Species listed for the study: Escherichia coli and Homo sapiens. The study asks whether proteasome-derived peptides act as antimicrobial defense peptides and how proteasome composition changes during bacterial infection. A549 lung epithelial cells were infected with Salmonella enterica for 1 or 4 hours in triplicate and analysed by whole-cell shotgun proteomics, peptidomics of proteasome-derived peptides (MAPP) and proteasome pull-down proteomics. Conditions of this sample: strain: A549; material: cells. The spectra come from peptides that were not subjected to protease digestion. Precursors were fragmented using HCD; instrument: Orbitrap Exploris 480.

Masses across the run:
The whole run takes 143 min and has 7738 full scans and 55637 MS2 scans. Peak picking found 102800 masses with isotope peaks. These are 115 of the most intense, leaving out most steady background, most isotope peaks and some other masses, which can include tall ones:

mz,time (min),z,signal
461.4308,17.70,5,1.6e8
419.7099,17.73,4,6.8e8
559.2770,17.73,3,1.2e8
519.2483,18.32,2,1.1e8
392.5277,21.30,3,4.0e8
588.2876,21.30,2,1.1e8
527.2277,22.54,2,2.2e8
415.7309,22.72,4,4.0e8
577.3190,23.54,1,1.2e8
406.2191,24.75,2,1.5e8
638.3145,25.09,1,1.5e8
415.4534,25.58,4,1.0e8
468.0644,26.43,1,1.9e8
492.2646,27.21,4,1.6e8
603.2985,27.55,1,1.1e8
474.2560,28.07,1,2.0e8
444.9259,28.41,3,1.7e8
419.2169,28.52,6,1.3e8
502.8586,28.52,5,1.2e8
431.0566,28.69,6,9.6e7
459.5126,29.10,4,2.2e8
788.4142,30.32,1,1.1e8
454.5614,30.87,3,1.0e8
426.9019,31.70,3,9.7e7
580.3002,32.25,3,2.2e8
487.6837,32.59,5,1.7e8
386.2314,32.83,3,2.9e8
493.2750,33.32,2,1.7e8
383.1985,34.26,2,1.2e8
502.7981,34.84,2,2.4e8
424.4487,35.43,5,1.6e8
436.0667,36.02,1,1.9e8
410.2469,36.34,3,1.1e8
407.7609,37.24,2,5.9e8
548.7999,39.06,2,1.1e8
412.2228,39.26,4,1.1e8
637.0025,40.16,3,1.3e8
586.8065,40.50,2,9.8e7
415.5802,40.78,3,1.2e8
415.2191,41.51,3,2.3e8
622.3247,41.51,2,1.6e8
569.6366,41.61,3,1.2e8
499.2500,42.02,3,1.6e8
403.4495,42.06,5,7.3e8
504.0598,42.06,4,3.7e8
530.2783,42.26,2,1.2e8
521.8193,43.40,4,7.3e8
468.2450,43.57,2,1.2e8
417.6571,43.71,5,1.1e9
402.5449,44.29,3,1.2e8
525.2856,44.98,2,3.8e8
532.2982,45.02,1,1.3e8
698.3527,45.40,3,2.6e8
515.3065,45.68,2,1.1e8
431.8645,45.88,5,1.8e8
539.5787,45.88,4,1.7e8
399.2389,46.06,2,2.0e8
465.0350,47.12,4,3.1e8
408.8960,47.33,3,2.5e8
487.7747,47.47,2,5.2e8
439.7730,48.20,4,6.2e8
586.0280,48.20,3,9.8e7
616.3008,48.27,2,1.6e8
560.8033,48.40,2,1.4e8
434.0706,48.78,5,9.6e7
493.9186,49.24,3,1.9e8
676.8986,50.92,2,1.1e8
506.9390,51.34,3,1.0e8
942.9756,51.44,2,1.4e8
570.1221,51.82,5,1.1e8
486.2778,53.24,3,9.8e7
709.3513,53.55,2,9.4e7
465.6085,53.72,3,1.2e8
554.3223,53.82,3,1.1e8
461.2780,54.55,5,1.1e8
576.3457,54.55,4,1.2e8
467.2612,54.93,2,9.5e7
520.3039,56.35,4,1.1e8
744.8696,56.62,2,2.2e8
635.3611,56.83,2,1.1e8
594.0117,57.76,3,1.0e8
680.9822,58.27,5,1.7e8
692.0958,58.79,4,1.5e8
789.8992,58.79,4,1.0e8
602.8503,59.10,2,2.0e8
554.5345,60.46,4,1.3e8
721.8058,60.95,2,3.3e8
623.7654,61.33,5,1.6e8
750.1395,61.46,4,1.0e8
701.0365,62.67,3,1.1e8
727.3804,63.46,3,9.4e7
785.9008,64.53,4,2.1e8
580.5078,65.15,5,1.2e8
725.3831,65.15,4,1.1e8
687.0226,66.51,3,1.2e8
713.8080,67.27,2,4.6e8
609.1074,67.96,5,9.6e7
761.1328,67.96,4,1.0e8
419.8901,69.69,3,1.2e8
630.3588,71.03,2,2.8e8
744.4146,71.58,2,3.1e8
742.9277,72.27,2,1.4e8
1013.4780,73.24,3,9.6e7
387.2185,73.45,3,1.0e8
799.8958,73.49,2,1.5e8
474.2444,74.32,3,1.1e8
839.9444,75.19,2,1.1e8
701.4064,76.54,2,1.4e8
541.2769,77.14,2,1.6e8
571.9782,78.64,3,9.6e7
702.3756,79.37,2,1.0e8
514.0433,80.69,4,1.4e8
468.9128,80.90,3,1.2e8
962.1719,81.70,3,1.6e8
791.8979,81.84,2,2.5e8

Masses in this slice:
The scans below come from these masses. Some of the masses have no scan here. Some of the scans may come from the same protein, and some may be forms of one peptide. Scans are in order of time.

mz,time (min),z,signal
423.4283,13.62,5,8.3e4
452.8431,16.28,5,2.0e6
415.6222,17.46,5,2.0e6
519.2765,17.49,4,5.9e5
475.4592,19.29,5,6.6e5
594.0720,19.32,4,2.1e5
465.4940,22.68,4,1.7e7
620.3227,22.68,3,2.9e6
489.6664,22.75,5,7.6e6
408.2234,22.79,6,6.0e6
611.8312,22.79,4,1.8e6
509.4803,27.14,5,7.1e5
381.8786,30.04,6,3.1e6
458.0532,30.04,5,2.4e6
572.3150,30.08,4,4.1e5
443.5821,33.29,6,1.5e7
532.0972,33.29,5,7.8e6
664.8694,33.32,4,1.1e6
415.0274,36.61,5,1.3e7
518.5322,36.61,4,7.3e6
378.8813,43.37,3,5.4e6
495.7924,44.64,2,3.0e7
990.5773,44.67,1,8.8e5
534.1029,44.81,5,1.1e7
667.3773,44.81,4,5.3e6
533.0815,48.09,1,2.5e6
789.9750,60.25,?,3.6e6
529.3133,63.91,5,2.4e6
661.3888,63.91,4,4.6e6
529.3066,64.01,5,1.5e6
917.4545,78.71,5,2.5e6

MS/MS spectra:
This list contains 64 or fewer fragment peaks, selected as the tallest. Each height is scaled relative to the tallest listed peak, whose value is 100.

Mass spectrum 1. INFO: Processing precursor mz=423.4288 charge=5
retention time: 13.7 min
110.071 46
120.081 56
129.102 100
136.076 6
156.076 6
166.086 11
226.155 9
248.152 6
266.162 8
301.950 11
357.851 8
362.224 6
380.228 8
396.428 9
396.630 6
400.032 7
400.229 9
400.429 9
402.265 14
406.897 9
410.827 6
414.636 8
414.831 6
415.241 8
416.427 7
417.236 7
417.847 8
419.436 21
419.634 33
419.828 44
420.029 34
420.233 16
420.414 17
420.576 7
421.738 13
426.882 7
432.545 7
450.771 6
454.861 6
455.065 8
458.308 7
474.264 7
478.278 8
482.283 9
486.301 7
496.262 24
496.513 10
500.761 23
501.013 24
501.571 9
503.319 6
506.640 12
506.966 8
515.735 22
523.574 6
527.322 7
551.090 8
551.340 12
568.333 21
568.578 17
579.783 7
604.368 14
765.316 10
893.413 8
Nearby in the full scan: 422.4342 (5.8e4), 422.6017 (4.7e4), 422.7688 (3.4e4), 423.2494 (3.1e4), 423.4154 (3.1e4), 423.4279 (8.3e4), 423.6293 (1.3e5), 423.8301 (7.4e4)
Peptide call: HKYSGREGDKHTLSKKEL, 0.80
From: Protein S100-A6 (S100A6, P06703), if the peptide is right
Explained peaks:
mz,ion
604.368,y(5)
478.278,y(8)^2+
400.229,y(10)^3+
266.162,b(2)
515.735,b(9)^2+
579.783,b(10)^2+
432.545,b(11)^3+
248.152,b(2)-H2O
419.828,precursor-H2O^5+
110.071,Imm-H
136.076,Imm-Y
420.029,precursor-H2O^5+ isotope
420.233,precursor-H2O^5+ 2nd isotope

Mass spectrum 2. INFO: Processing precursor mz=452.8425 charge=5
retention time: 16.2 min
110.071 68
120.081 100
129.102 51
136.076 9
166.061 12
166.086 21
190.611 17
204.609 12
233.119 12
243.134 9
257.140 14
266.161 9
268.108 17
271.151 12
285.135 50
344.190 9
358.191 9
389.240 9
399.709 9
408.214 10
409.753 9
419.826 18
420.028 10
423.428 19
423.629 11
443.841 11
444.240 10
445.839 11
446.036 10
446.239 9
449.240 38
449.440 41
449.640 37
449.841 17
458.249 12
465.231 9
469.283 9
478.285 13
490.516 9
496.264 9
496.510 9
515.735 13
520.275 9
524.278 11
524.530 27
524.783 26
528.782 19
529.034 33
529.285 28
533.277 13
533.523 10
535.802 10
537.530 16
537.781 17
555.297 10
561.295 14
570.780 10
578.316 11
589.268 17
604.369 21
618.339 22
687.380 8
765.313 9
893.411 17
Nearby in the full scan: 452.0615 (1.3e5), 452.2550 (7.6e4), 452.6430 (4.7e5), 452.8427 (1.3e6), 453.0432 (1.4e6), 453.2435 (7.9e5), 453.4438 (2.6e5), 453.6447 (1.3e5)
Peptide call: FHKYSGREGDKHTLSKKEL, 0.90
From: Protein S100-A6 (S100A6, P06703)
Explained peaks:
mz,ion
389.240,y(3)
604.369,y(5)
409.753,y(7)^2+
478.285,y(8)^2+
423.428,y(18)^5+
285.135,b(2)
589.268,b(10)^2+
243.134,y(2)-H2O
469.283,y(8)-H2O^2+
257.140,a(2)
449.240,precursor-H2O^5+
449.440,precursor-NH3^5+
110.071,Imm-H
120.081,Imm-F
136.076,Imm-Y
423.629,y(18)^5+ isotope
449.640,precursor-NH3^5+ isotope
449.841,precursor-NH3^5+ 2nd isotope

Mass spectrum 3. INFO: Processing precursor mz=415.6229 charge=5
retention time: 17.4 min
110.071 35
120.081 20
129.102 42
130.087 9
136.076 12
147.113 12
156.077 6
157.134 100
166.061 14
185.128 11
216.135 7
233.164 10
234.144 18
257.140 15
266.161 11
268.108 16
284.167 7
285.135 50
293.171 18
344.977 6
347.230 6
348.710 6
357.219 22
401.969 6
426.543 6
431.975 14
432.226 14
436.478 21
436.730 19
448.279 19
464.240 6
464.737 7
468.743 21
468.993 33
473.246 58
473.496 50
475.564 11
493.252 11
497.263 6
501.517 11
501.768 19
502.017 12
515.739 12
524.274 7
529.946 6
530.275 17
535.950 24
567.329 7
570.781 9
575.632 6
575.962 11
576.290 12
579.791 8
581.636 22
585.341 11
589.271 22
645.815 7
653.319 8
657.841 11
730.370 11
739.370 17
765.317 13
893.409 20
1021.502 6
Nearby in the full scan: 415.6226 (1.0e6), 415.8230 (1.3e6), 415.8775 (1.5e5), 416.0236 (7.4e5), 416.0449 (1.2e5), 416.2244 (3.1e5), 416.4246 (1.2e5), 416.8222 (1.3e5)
Peptide call: AIFHKYSGREGDKHTLSK, 0.99
From: Protein S100-A6 (S100A6, P06703)
Explained peaks:
mz,ion
147.113,y(1)
234.144,y(2)
347.230,y(3)
448.279,y(4)
585.341,y(5)
293.171,y(5)^2+
357.219,y(6)^2+
657.841,y(12)^2+
739.370,y(13)^2+
493.252,y(13)^3+
535.950,y(14)^3+
581.636,y(15)^3+
185.128,b(2)
497.263,b(13)^3+
129.102,y(1)-H2O
130.087,y(1)-NH3
216.135,y(2)-H2O
567.329,y(5)-H2O
284.167,y(5)-H2O^2+
348.710,y(6)-NH3^2+
730.370,y(13)-H2O^2+
157.134,a(2)
576.290,FHKY internal
110.071,Imm-H
120.081,Imm-F
136.076,Imm-Y

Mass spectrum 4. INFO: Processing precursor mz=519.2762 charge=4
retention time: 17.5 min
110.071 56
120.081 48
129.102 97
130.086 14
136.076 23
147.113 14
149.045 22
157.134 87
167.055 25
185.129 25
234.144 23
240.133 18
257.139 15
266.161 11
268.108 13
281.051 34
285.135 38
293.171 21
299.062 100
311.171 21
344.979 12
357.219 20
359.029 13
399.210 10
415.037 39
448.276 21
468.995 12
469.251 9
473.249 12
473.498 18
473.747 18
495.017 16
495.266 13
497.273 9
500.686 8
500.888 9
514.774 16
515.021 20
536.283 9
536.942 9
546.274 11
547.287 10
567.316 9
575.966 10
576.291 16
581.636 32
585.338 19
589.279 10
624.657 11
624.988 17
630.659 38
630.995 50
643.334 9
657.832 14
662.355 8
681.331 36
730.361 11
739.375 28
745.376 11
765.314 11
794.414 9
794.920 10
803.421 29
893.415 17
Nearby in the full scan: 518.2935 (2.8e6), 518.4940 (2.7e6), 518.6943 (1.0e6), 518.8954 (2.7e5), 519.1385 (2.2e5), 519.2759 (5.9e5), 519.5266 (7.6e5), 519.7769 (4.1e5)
The same neutral mass as scan 3, in a different charge state and at about the same time. Recurring here: scan 3's y(2), y(4), y(5), y(5)^2+, y(6)^2+, y(12)^2+, y(13)^2+ and y(15)^3+.
Peptide call: AIFHKYSGREGDKHTLSK, 0.99
From: Protein S100-A6 (S100A6, P06703)
Explained peaks:
mz,ion
147.113,y(1)
234.144,y(2)
448.276,y(4)
585.338,y(5)
293.171,y(5)^2+
357.219,y(6)^2+
657.832,y(12)^2+
739.375,y(13)^2+
803.421,y(14)^2+
581.636,y(15)^3+
630.659,y(16)^3+
473.249,y(16)^4+
185.129,b(2)
469.251,b(4)
681.331,b(12)^2+
745.376,b(13)^2+
643.334,b(17)^3+
129.102,y(1)-H2O
130.086,y(1)-NH3
567.316,y(5)-H2O
730.361,y(13)-H2O^2+
794.414,y(14)-H2O^2+
794.920,y(14)-NH3^2+
157.134,a(2)
514.774,precursor-H2O^4+
515.021,precursor-NH3^4+
257.139,FH-CO internal
266.161,HK internal
285.135,FH internal
576.291,FHKY internal
110.071,Imm-H
120.081,Imm-F
136.076,Imm-Y
473.498,y(16)^4+ isotope
473.747,y(16)^4+ 2nd isotope
630.995,y(16)^3+ isotope

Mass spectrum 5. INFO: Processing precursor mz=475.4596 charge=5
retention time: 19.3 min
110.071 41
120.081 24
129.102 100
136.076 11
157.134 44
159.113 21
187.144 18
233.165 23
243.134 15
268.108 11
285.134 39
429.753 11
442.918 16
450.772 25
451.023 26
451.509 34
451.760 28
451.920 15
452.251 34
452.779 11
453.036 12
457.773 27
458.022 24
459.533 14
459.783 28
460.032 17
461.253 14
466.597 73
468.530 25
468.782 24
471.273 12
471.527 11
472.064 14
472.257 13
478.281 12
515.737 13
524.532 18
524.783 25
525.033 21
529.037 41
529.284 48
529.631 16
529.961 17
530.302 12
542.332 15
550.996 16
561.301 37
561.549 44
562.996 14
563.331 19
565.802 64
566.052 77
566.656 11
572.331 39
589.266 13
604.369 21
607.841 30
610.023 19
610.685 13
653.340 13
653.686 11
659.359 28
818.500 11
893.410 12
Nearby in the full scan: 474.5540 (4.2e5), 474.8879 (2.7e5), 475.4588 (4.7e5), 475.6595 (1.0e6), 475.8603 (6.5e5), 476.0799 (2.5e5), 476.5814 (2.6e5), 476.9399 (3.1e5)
Peptide call: IFHKYSGREGDKHTLSKKEL, 0.90
From: Protein S100-A6 (S100A6, P06703)
Explained peaks:
mz,ion
604.369,y(5)
818.500,y(7)
478.281,y(8)^2+
542.332,y(9)^2+
659.359,y(17)^3+
243.134,y(2)-H2O
233.165,a(2)
110.071,Imm-H
120.081,Imm-F
136.076,Imm-Y

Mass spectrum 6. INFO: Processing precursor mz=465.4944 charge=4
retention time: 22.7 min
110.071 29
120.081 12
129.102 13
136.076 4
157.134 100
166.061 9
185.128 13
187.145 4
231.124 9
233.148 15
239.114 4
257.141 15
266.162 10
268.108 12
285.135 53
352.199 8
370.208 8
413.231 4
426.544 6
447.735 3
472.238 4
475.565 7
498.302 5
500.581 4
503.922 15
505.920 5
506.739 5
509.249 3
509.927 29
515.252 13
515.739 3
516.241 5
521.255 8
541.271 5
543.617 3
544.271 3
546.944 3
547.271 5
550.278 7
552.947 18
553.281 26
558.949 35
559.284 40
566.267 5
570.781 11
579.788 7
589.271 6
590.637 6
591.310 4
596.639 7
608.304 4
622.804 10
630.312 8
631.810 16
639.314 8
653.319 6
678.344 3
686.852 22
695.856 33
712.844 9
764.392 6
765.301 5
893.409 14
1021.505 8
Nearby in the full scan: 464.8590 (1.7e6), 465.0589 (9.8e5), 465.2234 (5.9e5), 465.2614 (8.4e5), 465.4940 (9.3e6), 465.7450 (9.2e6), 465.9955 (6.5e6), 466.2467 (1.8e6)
Relative to scan 4, the neutral mass is about 215.13 Da lighter. The peaks in common include that scan's b(2). Shifted by that mass, divided by the ion's charge: scan 4's y(4) to 233.148 (y(2) here), y(5) to 370.208 (y(3) here), y(12)^2+ to 550.278 (y(10)^2+ here), y(13)^2+ to 631.810 (y(11)^2+ here), y(14)^2+ to 695.856 (y(12)^2+ here).
Peptide call: AIFHKYSGREGDKHTL, 0.99
From: Protein S100-A6 (S100A6, P06703)
Explained peaks:
mz,ion
233.148,y(2)
370.208,y(3)
498.302,y(4)
550.278,y(10)^2+
631.810,y(11)^2+
695.856,y(12)^2+
764.392,y(13)^2+
509.927,y(13)^3+
558.949,y(14)^3+
596.639,y(15)^3+
447.735,y(15)^4+
185.128,b(2)
352.199,y(3)-H2O
653.319,y(6)-NH3
541.271,y(10)-H2O^2+
622.804,y(11)-H2O^2+
686.852,y(12)-H2O^2+
157.134,a(2)
239.114,HT internal
257.141,FH-CO internal
266.162,HK internal
285.135,FH internal
413.231,FHK internal
110.071,Imm-H
120.081,Imm-F
136.076,Imm-Y
559.284,y(14)^3+ isotope

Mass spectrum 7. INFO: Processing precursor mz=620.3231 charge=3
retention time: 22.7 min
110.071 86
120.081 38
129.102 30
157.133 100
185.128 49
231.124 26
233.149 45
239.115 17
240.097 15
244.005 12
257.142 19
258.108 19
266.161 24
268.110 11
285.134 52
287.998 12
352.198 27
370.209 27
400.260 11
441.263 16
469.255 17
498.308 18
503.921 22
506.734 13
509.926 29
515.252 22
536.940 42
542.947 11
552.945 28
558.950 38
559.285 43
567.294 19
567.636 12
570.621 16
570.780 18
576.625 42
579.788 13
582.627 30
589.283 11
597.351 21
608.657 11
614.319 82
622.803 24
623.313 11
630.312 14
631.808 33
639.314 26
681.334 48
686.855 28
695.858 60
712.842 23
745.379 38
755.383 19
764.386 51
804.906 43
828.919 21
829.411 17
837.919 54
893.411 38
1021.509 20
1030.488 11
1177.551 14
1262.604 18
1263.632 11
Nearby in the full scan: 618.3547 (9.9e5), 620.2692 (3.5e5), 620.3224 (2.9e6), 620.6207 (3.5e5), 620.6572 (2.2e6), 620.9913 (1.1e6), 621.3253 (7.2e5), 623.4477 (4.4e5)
The same neutral mass as scan 6, in a different charge state and at about the same time. Recurring here: scan 6's b(2), y(2), y(3), y(11)^2+, y(12)^2+, y(13)^2+, y(13)^3+ and y(14)^3+.
Peptide call: AIFHKYSGREGDKHTL, 0.90
From: Protein S100-A6 (S100A6, P06703)
Explained peaks:
mz,ion
233.149,y(2)
370.209,y(3)
1262.604,y(11)
631.808,y(11)^2+
695.858,y(12)^2+
764.386,y(13)^2+
509.926,y(13)^3+
837.919,y(14)^2+
558.950,y(14)^3+
185.128,b(2)
469.255,b(4)
597.351,b(5)
681.334,b(12)^2+
745.379,b(13)^2+
352.198,y(3)-H2O
622.803,y(11)-H2O^2+
686.855,y(12)-H2O^2+
755.383,y(13)-H2O^2+
828.919,y(14)-H2O^2+
829.411,y(14)-NH3^2+
804.906,b(14)-H2O^2+
157.133,a(2)
441.263,a(4)
614.319,precursor-H2O^3+
239.115,HT internal
266.161,HK internal
285.134,FH internal
110.071,Imm-H
120.081,Imm-F
559.285,y(14)^3+ isotope

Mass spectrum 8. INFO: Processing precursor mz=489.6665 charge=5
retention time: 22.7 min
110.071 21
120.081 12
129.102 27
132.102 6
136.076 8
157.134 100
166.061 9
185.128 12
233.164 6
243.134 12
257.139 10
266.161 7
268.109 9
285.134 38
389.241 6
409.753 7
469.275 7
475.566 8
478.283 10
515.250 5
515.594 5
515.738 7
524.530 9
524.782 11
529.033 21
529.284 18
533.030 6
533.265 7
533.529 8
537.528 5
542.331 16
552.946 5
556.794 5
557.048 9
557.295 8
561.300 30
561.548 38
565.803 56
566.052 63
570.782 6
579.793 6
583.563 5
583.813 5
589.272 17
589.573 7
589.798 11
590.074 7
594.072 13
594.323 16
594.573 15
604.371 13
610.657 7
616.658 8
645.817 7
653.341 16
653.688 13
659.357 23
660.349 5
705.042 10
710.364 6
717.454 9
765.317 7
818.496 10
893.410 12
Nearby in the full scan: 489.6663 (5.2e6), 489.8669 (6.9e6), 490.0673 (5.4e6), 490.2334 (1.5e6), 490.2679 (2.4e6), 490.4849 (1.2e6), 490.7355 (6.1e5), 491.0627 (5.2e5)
Against scan 5, this peptide measures about 71.03 Da heavier. Shared peaks include that scan's y(5), y(7), y(8)^2+, y(9)^2+ and y(17)^3+.
Peptide call: AIFHKYSGREGDKHTLSKKEL, 0.99
From: Protein S100-A6 (S100A6, P06703)
Explained peaks:
mz,ion
132.102,y(1)
389.241,y(3)
604.371,y(5)
717.454,y(6)
818.496,y(7)
409.753,y(7)^2+
478.283,y(8)^2+
542.331,y(9)^2+
616.658,y(16)^3+
659.357,y(17)^3+
705.042,y(18)^3+
185.128,b(2)
243.134,y(2)-H2O
469.275,y(8)-H2O^2+
157.134,a(2)
110.071,Imm-H
120.081,Imm-F
136.076,Imm-Y

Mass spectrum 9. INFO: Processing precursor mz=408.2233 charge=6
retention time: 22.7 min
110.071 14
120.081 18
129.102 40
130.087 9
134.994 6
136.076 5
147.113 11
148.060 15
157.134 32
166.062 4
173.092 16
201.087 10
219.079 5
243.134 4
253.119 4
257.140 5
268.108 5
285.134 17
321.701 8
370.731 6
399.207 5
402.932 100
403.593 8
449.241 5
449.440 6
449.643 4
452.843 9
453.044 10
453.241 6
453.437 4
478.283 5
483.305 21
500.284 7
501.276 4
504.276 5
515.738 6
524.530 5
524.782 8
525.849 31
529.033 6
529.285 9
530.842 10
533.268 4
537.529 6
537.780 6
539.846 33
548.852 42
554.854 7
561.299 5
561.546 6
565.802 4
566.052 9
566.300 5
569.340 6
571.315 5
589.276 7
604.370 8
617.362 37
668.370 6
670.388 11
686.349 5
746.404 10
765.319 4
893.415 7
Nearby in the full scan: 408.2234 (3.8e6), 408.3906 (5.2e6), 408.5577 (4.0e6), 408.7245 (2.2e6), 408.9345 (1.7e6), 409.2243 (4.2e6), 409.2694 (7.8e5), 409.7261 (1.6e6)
Peptide call: AIFHKYSGREGDKHTLSKKEL, 0.60
From: Protein S100-A6 (S100A6, P06703), if the peptide is right
Explained peaks:
mz,ion
604.370,y(5)
478.283,y(8)^2+
243.134,y(2)-H2O
157.134,a(2)
110.071,Imm-H
120.081,Imm-F
136.076,Imm-Y

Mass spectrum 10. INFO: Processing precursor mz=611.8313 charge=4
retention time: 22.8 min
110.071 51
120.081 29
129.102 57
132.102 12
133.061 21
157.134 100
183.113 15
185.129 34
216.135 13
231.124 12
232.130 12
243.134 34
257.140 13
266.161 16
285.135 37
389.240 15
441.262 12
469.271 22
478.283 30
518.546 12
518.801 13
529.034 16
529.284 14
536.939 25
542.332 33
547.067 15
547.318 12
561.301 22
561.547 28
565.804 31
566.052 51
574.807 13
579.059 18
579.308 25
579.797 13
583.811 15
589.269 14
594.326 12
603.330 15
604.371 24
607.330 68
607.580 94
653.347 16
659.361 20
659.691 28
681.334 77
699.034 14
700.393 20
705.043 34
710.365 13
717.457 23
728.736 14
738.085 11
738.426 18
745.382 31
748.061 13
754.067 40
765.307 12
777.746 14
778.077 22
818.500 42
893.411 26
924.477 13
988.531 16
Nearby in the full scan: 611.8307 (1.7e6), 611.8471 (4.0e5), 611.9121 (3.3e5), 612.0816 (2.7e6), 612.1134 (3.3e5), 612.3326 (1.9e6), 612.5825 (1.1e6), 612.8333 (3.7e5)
The same neutral mass as scan 8, at another charge and at about the same time. Shared peaks include that scan's y(3), y(5), y(6), y(7), y(8)^2+, y(9)^2+, y(17)^3+ and y(18)^3+.
Peptide call: AIFHKYSGREGDKHTLSKKEL, 0.99
From: Protein S100-A6 (S100A6, P06703)
Explained peaks:
mz,ion
132.102,y(1)
389.240,y(3)
604.371,y(5)
717.457,y(6)
818.500,y(7)
478.283,y(8)^2+
542.332,y(9)^2+
924.477,y(16)^2+
988.531,y(17)^2+
659.361,y(17)^3+
705.043,y(18)^3+
529.034,y(18)^4+
754.067,y(19)^3+
565.804,y(19)^4+
185.129,b(2)
681.334,b(12)^2+
745.382,b(13)^2+
243.134,y(2)-H2O
157.134,a(2)
607.330,precursor-H2O^4+
607.580,precursor-NH3^4+
216.135,SK internal
257.140,FH-CO internal
266.161,HK internal
285.135,FH internal
110.071,Imm-H
120.081,Imm-F
529.284,y(18)^4+ isotope
566.052,y(19)^4+ isotope
659.691,y(17)^3+ isotope

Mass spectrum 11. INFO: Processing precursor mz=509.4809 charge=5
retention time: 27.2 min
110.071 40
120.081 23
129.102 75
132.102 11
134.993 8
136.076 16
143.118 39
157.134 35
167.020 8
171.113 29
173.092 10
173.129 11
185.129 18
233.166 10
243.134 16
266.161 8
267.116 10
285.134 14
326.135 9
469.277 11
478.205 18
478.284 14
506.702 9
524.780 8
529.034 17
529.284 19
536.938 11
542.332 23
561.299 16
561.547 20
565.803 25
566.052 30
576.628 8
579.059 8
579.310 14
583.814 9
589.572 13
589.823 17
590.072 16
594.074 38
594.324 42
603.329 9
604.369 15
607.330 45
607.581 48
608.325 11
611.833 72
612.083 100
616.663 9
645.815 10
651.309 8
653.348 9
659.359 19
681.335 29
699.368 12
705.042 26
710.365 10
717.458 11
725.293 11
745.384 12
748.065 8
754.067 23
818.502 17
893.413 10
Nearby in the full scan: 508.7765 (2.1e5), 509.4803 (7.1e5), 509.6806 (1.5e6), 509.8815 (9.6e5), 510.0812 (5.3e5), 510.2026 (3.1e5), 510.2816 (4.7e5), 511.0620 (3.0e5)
Compared with scan 8, the neutral mass is about 99.07 Da heavier. Recurring here: scan 8's y(5), y(6), y(7), y(8)^2+, y(9)^2+, y(16)^3+, y(17)^3+ and y(18)^3+.
Peptide call: VAIFHKYSGREGDKHTLSKKEL, 0.99
From: Protein S100-A6 (S100A6, P06703)
Explained peaks:
mz,ion
132.102,y(1)
604.369,y(5)
717.458,y(6)
818.502,y(7)
478.284,y(8)^2+
542.332,y(9)^2+
616.663,y(16)^3+
659.359,y(17)^3+
705.042,y(18)^3+
754.067,y(19)^3+
171.113,b(2)
243.134,y(2)-H2O
469.277,y(8)-H2O^2+
143.118,a(2)
110.071,Imm-H
120.081,Imm-F
136.076,Imm-Y

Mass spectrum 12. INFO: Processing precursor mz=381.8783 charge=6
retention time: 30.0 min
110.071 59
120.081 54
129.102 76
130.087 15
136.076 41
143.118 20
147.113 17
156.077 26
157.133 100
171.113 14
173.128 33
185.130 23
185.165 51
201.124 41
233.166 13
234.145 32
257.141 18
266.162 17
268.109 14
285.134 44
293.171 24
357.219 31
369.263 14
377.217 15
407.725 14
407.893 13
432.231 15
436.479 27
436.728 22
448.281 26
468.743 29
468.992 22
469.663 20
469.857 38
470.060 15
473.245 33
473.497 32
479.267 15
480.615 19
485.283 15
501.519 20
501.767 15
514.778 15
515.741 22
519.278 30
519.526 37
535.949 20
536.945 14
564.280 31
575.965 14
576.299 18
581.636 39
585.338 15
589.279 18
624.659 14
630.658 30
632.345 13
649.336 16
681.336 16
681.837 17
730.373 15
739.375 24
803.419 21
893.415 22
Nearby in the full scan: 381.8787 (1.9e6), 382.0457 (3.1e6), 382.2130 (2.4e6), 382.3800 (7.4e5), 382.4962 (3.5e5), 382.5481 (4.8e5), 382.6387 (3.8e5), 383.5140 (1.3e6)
Against scan 3, the neutral mass is about 212.15 Da heavier. Recurring here: that scan's y(2), y(4), y(5), y(5)^2+, y(6)^2+, y(13)^2+, y(14)^3+ and y(15)^3+.
Peptide call: LVAIFHKYSGREGDKHTLSK, 0.90
From: Protein S100-A6 (S100A6, P06703)
Explained peaks:
mz,ion
147.113,y(1)
234.145,y(2)
448.281,y(4)
585.338,y(5)
293.171,y(5)^2+
357.219,y(6)^2+
739.375,y(13)^2+
803.419,y(14)^2+
535.949,y(14)^3+
581.636,y(15)^3+
630.658,y(16)^3+
129.102,y(1)-H2O
130.087,y(1)-NH3
730.373,y(13)-H2O^2+
185.165,a(2)
110.071,Imm-H
120.081,Imm-F
136.076,Imm-Y

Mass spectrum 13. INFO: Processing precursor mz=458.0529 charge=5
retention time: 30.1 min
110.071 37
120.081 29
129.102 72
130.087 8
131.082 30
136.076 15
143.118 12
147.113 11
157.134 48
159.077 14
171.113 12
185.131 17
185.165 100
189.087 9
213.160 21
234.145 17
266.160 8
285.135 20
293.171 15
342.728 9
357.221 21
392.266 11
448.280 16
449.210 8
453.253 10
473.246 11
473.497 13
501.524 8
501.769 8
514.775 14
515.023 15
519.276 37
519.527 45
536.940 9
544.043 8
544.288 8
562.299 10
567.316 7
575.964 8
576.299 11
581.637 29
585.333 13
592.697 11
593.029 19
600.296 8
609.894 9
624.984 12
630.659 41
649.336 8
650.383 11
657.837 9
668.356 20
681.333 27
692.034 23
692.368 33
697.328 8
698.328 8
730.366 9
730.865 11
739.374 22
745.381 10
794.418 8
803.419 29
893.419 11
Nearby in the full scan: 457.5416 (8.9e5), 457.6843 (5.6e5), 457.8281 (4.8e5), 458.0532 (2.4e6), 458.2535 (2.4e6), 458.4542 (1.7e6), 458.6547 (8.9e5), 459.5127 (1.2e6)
Same neutral mass as scan 12, at another charge and at about the same time. Shared peaks include scan 12's y(4), y(5), y(5)^2+, y(6)^2+, y(13)^2+, y(14)^2+, y(15)^3+ and y(16)^3+.
Peptide call: LVAIFHKYSGREGDKHTLSK, 0.99
From: Protein S100-A6 (S100A6, P06703)
Explained peaks:
mz,ion
147.113,y(1)
234.145,y(2)
448.280,y(4)
585.333,y(5)
293.171,y(5)^2+
357.221,y(6)^2+
657.837,y(12)^2+
739.374,y(13)^2+
803.419,y(14)^2+
581.637,y(15)^3+
630.659,y(16)^3+
668.356,y(17)^3+
692.034,y(18)^3+
213.160,b(2)
129.102,y(1)-H2O
130.087,y(1)-NH3
649.336,y(12)-NH3^2+
730.366,y(13)-H2O^2+
730.865,y(13)-NH3^2+
794.418,y(14)-H2O^2+
185.165,a(2)
143.118,VA-CO internal
171.113,VA internal
266.160,HK internal
285.135,FH internal
110.071,Imm-H
120.081,Imm-F
136.076,Imm-Y
692.368,y(18)^3+ isotope

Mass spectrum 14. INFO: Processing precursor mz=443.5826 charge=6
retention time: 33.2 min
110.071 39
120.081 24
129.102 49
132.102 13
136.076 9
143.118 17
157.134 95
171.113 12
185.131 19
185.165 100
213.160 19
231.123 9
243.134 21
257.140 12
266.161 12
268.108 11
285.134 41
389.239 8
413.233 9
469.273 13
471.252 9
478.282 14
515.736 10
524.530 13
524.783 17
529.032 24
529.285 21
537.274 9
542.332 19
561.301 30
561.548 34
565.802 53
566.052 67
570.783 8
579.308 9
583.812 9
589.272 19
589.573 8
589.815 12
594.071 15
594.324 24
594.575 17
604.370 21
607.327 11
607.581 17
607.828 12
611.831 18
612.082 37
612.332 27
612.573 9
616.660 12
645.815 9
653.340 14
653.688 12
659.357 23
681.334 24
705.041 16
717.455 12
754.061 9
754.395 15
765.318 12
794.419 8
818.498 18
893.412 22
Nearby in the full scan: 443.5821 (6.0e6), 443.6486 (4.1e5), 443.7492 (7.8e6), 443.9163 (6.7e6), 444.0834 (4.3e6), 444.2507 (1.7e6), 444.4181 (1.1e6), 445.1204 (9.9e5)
Compared with scan 11, this peptide measures about 113.08 Da heavier. Shared peaks include scan 11's y(6), y(7), y(8)^2+, y(9)^2+, y(16)^3+, y(17)^3+, y(18)^3+ and y(19)^3+.
Peptide call: LVAIFHKYSGREGDKHTLSKKEL, 0.99
From: Protein S100-A6 (S100A6, P06703)
Explained peaks:
mz,ion
132.102,y(1)
389.239,y(3)
604.370,y(5)
717.455,y(6)
818.498,y(7)
478.282,y(8)^2+
542.332,y(9)^2+
616.660,y(16)^3+
659.357,y(17)^3+
705.041,y(18)^3+
754.061,y(19)^3+
213.160,b(2)
243.134,y(2)-H2O
469.273,y(8)-H2O^2+
185.165,a(2)
413.233,FHK internal
110.071,Imm-H
120.081,Imm-F
136.076,Imm-Y
754.395,y(19)^3+ isotope

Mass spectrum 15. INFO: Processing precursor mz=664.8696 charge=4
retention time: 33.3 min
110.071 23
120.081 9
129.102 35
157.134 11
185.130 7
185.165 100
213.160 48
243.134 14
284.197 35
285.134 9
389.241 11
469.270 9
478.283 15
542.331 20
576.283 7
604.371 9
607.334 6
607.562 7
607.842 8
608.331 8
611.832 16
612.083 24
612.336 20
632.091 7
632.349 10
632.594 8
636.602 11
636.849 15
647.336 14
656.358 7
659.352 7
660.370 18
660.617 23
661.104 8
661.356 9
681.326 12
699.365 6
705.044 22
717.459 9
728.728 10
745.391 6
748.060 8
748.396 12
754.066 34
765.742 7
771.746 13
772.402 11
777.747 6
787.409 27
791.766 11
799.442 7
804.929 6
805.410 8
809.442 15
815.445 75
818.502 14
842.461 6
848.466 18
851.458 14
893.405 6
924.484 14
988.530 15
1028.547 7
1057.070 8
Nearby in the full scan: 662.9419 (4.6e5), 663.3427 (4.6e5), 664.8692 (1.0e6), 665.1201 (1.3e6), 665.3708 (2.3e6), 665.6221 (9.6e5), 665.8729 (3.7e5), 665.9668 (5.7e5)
The same neutral mass as scan 14, at another charge and at about the same time. Recurring here: scan 14's y(5), y(6), y(7), y(8)^2+, y(9)^2+, y(17)^3+, y(18)^3+ and y(19)^3+.
Peptide call: LVAIFHKYSGREGDKHTLSKKEL, 0.99
From: Protein S100-A6 (S100A6, P06703)
Explained peaks:
mz,ion
389.241,y(3)
604.371,y(5)
717.459,y(6)
818.502,y(7)
478.283,y(8)^2+
542.331,y(9)^2+
799.442,y(14)^2+
924.484,y(16)^2+
988.530,y(17)^2+
659.352,y(17)^3+
1057.070,y(18)^2+
705.044,y(18)^3+
754.066,y(19)^3+
791.766,y(20)^3+
815.445,y(21)^3+
611.832,y(21)^4+
848.466,y(22)^3+
636.602,y(22)^4+
213.160,b(2)
284.197,b(3)
787.409,b(14)^2+
851.458,b(15)^2+
647.336,b(17)^3+
842.461,b(22)^3+
243.134,y(2)-H2O
469.270,y(8)-H2O^2+
185.165,a(2)
660.370,precursor-H2O^4+
660.617,precursor-NH3^4+
157.134,AI-CO internal
185.130,AI internal
285.134,FH internal
110.071,Imm-H
120.081,Imm-F
612.083,y(21)^4+ isotope
612.336,y(21)^4+ 2nd isotope
636.849,y(22)^4+ isotope

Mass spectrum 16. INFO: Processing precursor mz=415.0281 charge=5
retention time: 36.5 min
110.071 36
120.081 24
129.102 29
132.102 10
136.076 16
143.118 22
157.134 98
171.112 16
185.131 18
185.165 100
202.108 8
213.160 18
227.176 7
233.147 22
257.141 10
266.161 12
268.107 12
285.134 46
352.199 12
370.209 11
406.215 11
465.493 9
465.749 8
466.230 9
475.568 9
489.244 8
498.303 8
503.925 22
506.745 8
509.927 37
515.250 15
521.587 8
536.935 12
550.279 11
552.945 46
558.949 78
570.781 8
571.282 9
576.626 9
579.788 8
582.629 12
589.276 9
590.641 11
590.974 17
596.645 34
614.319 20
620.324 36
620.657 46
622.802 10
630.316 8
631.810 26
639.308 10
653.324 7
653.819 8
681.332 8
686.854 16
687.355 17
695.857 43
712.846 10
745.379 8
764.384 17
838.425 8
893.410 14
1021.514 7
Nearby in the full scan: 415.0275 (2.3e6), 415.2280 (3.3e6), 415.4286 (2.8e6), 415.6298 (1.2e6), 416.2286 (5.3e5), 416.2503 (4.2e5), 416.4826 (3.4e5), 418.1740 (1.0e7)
Relative to scan 6, this peptide measures about 212.16 Da heavier. The peaks in common include that scan's y(4), y(10)^2+, y(11)^2+, y(12)^2+, y(13)^2+, y(13)^3+, y(14)^3+ and y(15)^3+.
Peptide call: LVAIFHKYSGREGDKHTL, 0.99
From: Protein S100-A6 (S100A6, P06703)
Explained peaks:
mz,ion
132.102,y(1)
233.147,y(2)
370.209,y(3)
498.303,y(4)
550.279,y(10)^2+
631.810,y(11)^2+
695.857,y(12)^2+
764.384,y(13)^2+
509.927,y(13)^3+
558.949,y(14)^3+
596.645,y(15)^3+
620.324,y(16)^3+
213.160,b(2)
352.199,y(3)-H2O
653.324,y(6)-NH3
622.802,y(11)-H2O^2+
686.854,y(12)-H2O^2+
185.165,a(2)
143.118,VA-CO internal
171.112,VA internal
257.141,FH-CO internal
266.161,HK internal
285.134,FH internal
110.071,Imm-H
120.081,Imm-F
136.076,Imm-Y
620.657,y(16)^3+ isotope
687.355,y(12)-H2O^2+ isotope

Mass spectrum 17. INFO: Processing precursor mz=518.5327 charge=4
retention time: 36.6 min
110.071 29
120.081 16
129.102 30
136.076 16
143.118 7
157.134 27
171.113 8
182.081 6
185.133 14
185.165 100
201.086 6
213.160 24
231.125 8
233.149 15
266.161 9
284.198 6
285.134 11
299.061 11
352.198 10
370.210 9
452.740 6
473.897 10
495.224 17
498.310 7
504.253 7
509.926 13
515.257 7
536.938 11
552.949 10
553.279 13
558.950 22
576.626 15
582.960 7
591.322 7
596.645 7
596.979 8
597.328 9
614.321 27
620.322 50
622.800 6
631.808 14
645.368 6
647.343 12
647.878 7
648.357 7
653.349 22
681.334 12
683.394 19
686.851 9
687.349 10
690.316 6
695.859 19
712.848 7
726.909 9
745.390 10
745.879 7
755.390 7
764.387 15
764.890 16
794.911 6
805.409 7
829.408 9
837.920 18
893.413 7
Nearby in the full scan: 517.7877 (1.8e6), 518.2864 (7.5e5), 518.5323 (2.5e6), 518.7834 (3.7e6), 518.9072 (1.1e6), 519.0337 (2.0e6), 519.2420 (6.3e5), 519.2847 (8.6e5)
The same neutral mass as scan 16, at another charge and at about the same time. Recurring here: scan 16's y(4), y(11)^2+, y(12)^2+, y(13)^2+, y(13)^3+, y(14)^3+, y(15)^3+ and y(16)^3+.
Peptide call: LVAIFHKYSGREGDKHTL, 0.99
From: Protein S100-A6 (S100A6, P06703)
Explained peaks:
mz,ion
233.149,y(2)
370.210,y(3)
498.310,y(4)
631.808,y(11)^2+
695.859,y(12)^2+
764.387,y(13)^2+
509.926,y(13)^3+
837.920,y(14)^2+
558.950,y(14)^3+
596.645,y(15)^3+
620.322,y(16)^3+
653.349,y(17)^3+
213.160,b(2)
284.198,b(3)
647.343,b(17)^3+
352.198,y(3)-H2O
622.800,y(11)-H2O^2+
686.851,y(12)-H2O^2+
687.349,y(12)-NH3^2+
755.390,y(13)-H2O^2+
829.408,y(14)-NH3^2+
185.165,a(2)
143.118,VA-CO internal
171.113,VA internal
266.161,HK internal
285.134,FH internal
110.071,Imm-H
120.081,Imm-F
136.076,Imm-Y
596.979,y(15)^3+ isotope
764.890,y(13)^2+ isotope

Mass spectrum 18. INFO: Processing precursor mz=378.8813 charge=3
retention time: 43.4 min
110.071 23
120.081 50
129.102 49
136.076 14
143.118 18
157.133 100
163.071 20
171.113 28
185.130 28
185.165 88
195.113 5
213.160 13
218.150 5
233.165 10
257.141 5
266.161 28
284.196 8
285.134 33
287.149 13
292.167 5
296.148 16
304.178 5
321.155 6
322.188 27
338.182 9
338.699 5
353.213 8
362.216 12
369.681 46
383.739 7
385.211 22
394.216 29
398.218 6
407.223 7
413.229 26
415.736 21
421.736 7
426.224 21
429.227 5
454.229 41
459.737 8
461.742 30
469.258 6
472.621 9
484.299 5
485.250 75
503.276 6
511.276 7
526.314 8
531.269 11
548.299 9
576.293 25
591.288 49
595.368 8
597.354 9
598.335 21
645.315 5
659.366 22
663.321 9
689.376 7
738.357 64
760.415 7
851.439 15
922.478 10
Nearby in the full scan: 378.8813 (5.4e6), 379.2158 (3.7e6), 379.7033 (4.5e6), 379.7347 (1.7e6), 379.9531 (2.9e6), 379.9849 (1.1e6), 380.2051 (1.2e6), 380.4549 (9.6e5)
Relative to scan 17, the neutral mass is about 936.48 Da lighter. Recurring here: scan 17's b(2) and b(3). Moved by the same mass, divided by the ion's charge: scan 17's y(13)^2+ to 296.148 (y(5)^2+ here), y(14)^2+ to 369.681 (y(6)^2+ here).
Peptide call: LVAIFHKYSG, 0.99
From: Protein S100-A6 (S100A6, P06703)
Explained peaks:
mz,ion
163.071,y(2)
454.229,y(4)
591.288,y(5)
296.148,y(5)^2+
738.357,y(6)
369.681,y(6)^2+
851.439,y(7)
426.224,y(7)^2+
922.478,y(8)
461.742,y(8)^2+
511.276,y(9)^2+
213.160,b(2)
284.196,b(3)
185.165,a(2)
398.218,IFH internal
413.229,FHK internal
429.227,HKY internal
469.258,AIFH internal
526.314,IFHK internal
576.293,FHKY internal
110.071,Imm-H
120.081,Imm-F
136.076,Imm-Y
Likely interfering peptide: NRM(+15.99)LKQMLFRY/4 at m/z 379.70, with y(2) 338.182, y(3) 485.250, b(4) 531.269, y(4) 598.335, b(5) 659.366

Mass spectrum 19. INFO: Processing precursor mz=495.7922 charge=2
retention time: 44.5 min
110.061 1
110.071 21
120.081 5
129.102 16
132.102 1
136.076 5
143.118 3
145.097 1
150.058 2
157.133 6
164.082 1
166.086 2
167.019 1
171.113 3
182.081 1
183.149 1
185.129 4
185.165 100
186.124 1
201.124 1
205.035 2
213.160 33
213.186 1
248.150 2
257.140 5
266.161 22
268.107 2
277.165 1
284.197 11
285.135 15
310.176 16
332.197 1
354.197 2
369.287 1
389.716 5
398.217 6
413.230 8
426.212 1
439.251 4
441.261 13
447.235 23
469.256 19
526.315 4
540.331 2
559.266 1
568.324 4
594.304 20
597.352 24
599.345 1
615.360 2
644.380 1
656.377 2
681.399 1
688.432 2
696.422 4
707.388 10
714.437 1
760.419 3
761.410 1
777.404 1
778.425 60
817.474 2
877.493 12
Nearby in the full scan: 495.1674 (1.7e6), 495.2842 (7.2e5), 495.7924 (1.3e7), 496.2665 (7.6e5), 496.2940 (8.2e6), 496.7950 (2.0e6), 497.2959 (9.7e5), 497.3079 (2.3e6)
Against scan 18, this peptide measures about 144.05 Da lighter. The peaks in common include that scan's b(2) and b(3). Shifted by that mass, divided by the ion's charge: that scan's y(4) to 310.176 (y(2) here), y(5) to 447.235 (y(3) here), y(6) to 594.304 (y(4) here), y(7) to 707.388 (y(5) here), y(7)^2+ to 354.197 (y(5)^2+ here).
Peptide call: LVAIFHKY, 0.99
From: Protein S100-A6 (S100A6, P06703)
Explained peaks:
mz,ion
182.081,y(1)
310.176,y(2)
447.235,y(3)
594.304,y(4)
707.388,y(5)
354.197,y(5)^2+
778.425,y(6)
389.716,y(6)^2+
877.493,y(7)
439.251,y(7)^2+
213.160,b(2)
284.197,b(3)
185.165,a(2)
143.118,VA-CO internal
157.133,AI-CO internal
171.113,VA internal
185.129,AI internal
257.140,FH-CO internal
266.161,HK internal
285.135,FH internal
332.197,AIF internal
398.217,IFH internal
413.230,FHK internal
469.256,AIFH internal
526.315,IFHK internal
110.071,Imm-H
120.081,Imm-F
136.076,Imm-Y

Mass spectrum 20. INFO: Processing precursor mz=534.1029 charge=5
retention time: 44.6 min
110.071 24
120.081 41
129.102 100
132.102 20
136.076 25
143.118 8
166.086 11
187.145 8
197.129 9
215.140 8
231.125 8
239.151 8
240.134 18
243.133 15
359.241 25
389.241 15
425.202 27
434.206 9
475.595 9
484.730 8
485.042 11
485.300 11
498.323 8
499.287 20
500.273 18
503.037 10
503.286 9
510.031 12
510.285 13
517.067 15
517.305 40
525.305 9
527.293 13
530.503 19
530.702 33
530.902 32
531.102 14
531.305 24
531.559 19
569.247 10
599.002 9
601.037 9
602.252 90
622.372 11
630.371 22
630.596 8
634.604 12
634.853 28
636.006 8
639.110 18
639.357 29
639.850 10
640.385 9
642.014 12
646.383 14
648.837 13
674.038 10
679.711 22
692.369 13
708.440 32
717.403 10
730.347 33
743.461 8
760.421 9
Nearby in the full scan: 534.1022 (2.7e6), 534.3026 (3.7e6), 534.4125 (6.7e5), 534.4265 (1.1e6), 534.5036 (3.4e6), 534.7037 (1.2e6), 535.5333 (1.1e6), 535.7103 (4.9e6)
Peptide call: SGREGDKHTLSKKELKELIQKEL, 0.99
From: Protein S100-A6 (S100A6, P06703)
Explained peaks:
mz,ion
132.102,y(1)
389.241,y(3)
517.305,y(4)
630.371,y(5)
743.461,y(6)
646.383,y(16)^3+
602.252,b(6)
730.347,b(7)
434.206,b(8)^2+
484.730,b(9)^2+
648.837,b(12)^2+
475.595,b(13)^3+
599.002,b(16)^3+
642.014,b(17)^3+
679.711,b(18)^3+
717.403,b(19)^3+
243.133,y(2)-H2O
499.287,y(4)-H2O
500.273,y(4)-NH3
425.202,b(8)-H2O^2+
530.503,precursor-H2O^5+
530.702,precursor-NH3^5+
187.145,TL-CO internal
197.129,TL-H2O internal
215.140,TL internal
110.071,Imm-H
530.902,precursor-NH3^5+ isotope
531.102,precursor-NH3^5+ 2nd isotope
531.305,precursor-NH3^5+ 3rd isotope

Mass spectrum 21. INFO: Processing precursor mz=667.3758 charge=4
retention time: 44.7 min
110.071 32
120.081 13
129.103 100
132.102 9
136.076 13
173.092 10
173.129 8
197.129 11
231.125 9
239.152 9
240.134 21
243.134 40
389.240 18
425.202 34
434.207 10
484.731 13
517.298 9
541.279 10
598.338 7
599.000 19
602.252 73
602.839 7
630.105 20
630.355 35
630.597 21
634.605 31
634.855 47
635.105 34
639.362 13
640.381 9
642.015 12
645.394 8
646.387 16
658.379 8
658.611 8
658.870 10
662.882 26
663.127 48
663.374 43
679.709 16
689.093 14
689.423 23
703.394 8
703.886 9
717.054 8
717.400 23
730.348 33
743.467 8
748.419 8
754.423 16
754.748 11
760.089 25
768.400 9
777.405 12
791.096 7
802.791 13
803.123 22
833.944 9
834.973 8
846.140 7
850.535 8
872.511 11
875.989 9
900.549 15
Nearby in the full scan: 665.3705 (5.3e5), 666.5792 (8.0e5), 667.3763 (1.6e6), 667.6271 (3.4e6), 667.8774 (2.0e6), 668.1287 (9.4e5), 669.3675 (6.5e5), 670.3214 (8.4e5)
The same neutral mass as scan 20, at another charge and at about the same time. The peaks in common include that scan's b(17)^3+, b(18)^3+, b(19)^3+, y(1), y(3), y(4), y(6) and y(16)^3+.
Peptide call: SGREGDKHTLSKKELKELIQKEL, 0.99
From: Protein S100-A6 (S100A6, P06703)
Explained peaks:
mz,ion
132.102,y(1)
389.240,y(3)
517.298,y(4)
743.467,y(6)
872.511,y(7)
900.549,y(15)^2+
646.387,y(16)^3+
602.252,b(6)
730.348,b(7)
434.207,b(8)^2+
484.731,b(9)^2+
777.405,b(14)^2+
833.944,b(15)^2+
599.000,b(16)^3+
642.015,b(17)^3+
679.709,b(18)^3+
717.400,b(19)^3+
760.089,b(20)^3+
802.791,b(21)^3+
243.134,y(2)-H2O
425.202,b(8)-H2O^2+
703.886,b(13)-H2O^2+
768.400,b(14)-H2O^2+
663.127,precursor-NH3^4+
110.071,Imm-H
663.374,precursor-NH3^4+ isotope
803.123,b(21)^3+ isotope

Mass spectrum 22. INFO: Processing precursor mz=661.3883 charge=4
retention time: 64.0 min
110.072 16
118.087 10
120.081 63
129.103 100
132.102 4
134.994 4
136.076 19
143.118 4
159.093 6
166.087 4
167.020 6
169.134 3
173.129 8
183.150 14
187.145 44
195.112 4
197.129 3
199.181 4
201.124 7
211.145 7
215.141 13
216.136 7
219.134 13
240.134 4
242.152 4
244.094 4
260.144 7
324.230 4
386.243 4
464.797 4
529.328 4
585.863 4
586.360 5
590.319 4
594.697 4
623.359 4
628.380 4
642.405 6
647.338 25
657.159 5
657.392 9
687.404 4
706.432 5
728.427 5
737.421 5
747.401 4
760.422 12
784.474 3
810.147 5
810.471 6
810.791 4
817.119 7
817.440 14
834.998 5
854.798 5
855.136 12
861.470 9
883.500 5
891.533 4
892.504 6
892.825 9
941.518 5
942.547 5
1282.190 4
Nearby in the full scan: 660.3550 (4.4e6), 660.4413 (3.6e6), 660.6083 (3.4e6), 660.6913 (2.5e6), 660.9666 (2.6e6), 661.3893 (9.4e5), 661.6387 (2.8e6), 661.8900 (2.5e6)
Peptide call: TLSKKELKELIQKELTIGSKLQD, 0.99
From: Protein S100-A6 (S100A6, P06703)
Explained peaks:
mz,ion
590.319,y(5)
647.338,y(6)
760.422,y(7)
861.470,y(8)
810.147,y(21)^3+
215.141,b(2)
687.404,b(6)
464.797,b(8)^2+
585.863,b(10)^2+
642.405,b(11)^2+
706.432,b(12)^2+
834.998,b(14)^2+
891.533,b(15)^2+
594.697,b(15)^3+
628.380,b(16)^3+
244.094,y(2)-H2O
197.129,b(2)-H2O
187.145,a(2)
386.243,KKE internal
586.360,b(10)^2+ isotope

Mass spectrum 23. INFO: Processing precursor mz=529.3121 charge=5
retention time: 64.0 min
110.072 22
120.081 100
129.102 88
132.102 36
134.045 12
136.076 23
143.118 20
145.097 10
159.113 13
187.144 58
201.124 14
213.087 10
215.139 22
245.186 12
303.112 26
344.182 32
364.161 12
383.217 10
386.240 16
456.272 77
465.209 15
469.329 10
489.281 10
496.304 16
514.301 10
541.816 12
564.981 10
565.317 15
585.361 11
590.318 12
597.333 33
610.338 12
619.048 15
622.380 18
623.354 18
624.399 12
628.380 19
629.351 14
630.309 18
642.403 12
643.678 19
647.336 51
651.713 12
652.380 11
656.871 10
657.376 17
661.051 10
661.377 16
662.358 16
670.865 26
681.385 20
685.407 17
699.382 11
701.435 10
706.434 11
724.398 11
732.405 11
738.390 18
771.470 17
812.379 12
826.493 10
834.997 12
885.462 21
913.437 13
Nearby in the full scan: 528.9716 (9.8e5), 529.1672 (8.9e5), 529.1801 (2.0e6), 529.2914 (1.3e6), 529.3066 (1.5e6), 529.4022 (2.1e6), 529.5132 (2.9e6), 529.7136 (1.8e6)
Same neutral mass as scan 22, in a different charge state and at about the same time. Recurring here: scan 22's b(2), b(11)^2+, b(12)^2+, b(14)^2+, b(16)^3+, y(5) and y(6).
Peptide call: TLSKKELKELIQKELTIGSKLQD, 0.90
From: Protein S100-A6 (S100A6, P06703)
Explained peaks:
mz,ion
134.045,y(1)
590.318,y(5)
647.336,y(6)
215.139,b(2)
642.403,b(11)^2+
706.434,b(12)^2+
834.997,b(14)^2+
628.380,b(16)^3+
630.309,y(6)-NH3
826.493,b(14)-NH3^2+
187.144,a(2)

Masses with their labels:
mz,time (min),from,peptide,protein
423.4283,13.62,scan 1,HKYSGREGDKHTLSKKEL (uncertain),"S100A6, if the peptide is right"
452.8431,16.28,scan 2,FHKYSGREGDKHTLSKKEL,S100A6
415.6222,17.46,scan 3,AIFHKYSGREGDKHTLSK,S100A6
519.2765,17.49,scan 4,AIFHKYSGREGDKHTLSK,S100A6
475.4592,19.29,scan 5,IFHKYSGREGDKHTLSKKEL,S100A6
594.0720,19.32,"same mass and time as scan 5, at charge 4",IFHKYSGREGDKHTLSKKEL,S100A6
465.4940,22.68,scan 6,AIFHKYSGREGDKHTL,S100A6
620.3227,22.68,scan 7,AIFHKYSGREGDKHTL,S100A6
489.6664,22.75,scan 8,AIFHKYSGREGDKHTLSKKEL,S100A6
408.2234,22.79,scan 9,AIFHKYSGREGDKHTLSKKEL (uncertain),"S100A6, if the peptide is right"
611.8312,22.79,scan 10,AIFHKYSGREGDKHTLSKKEL,S100A6
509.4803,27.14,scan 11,VAIFHKYSGREGDKHTLSKKEL,S100A6
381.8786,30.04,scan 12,LVAIFHKYSGREGDKHTLSK,S100A6
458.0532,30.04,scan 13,LVAIFHKYSGREGDKHTLSK,S100A6
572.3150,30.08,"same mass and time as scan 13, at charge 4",LVAIFHKYSGREGDKHTLSK,S100A6
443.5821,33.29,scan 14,LVAIFHKYSGREGDKHTLSKKEL,S100A6
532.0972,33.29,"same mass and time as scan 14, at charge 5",LVAIFHKYSGREGDKHTLSKKEL,S100A6
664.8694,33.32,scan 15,LVAIFHKYSGREGDKHTLSKKEL,S100A6
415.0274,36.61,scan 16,LVAIFHKYSGREGDKHTL,S100A6
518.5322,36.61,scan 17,LVAIFHKYSGREGDKHTL,S100A6
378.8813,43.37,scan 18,LVAIFHKYSG,S100A6
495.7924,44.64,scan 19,LVAIFHKY,S100A6
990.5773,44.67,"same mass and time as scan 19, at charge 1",LVAIFHKY,S100A6
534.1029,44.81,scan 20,SGREGDKHTLSKKELKELIQKEL,S100A6
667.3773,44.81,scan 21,SGREGDKHTLSKKELKELIQKEL,S100A6
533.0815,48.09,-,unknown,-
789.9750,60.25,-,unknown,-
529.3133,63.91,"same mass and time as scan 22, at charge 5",TLSKKELKELIQKELTIGSKLQD,S100A6
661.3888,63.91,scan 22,TLSKKELKELIQKELTIGSKLQD,S100A6
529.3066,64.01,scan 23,TLSKKELKELIQKELTIGSKLQD,S100A6
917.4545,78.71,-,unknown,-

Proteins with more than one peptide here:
- Scans 2, 3, 4, 5, 6, 7, 8, 10, 11, 12, 13, 14, 15, 16, 17, 18, 19, 20, 21, 22 and 23: 13 peptides of Protein S100-A6 (S100A6, P06703). These scans cover residues 12-50 of its 90 residues. Scans 1 and 9 may belong here too.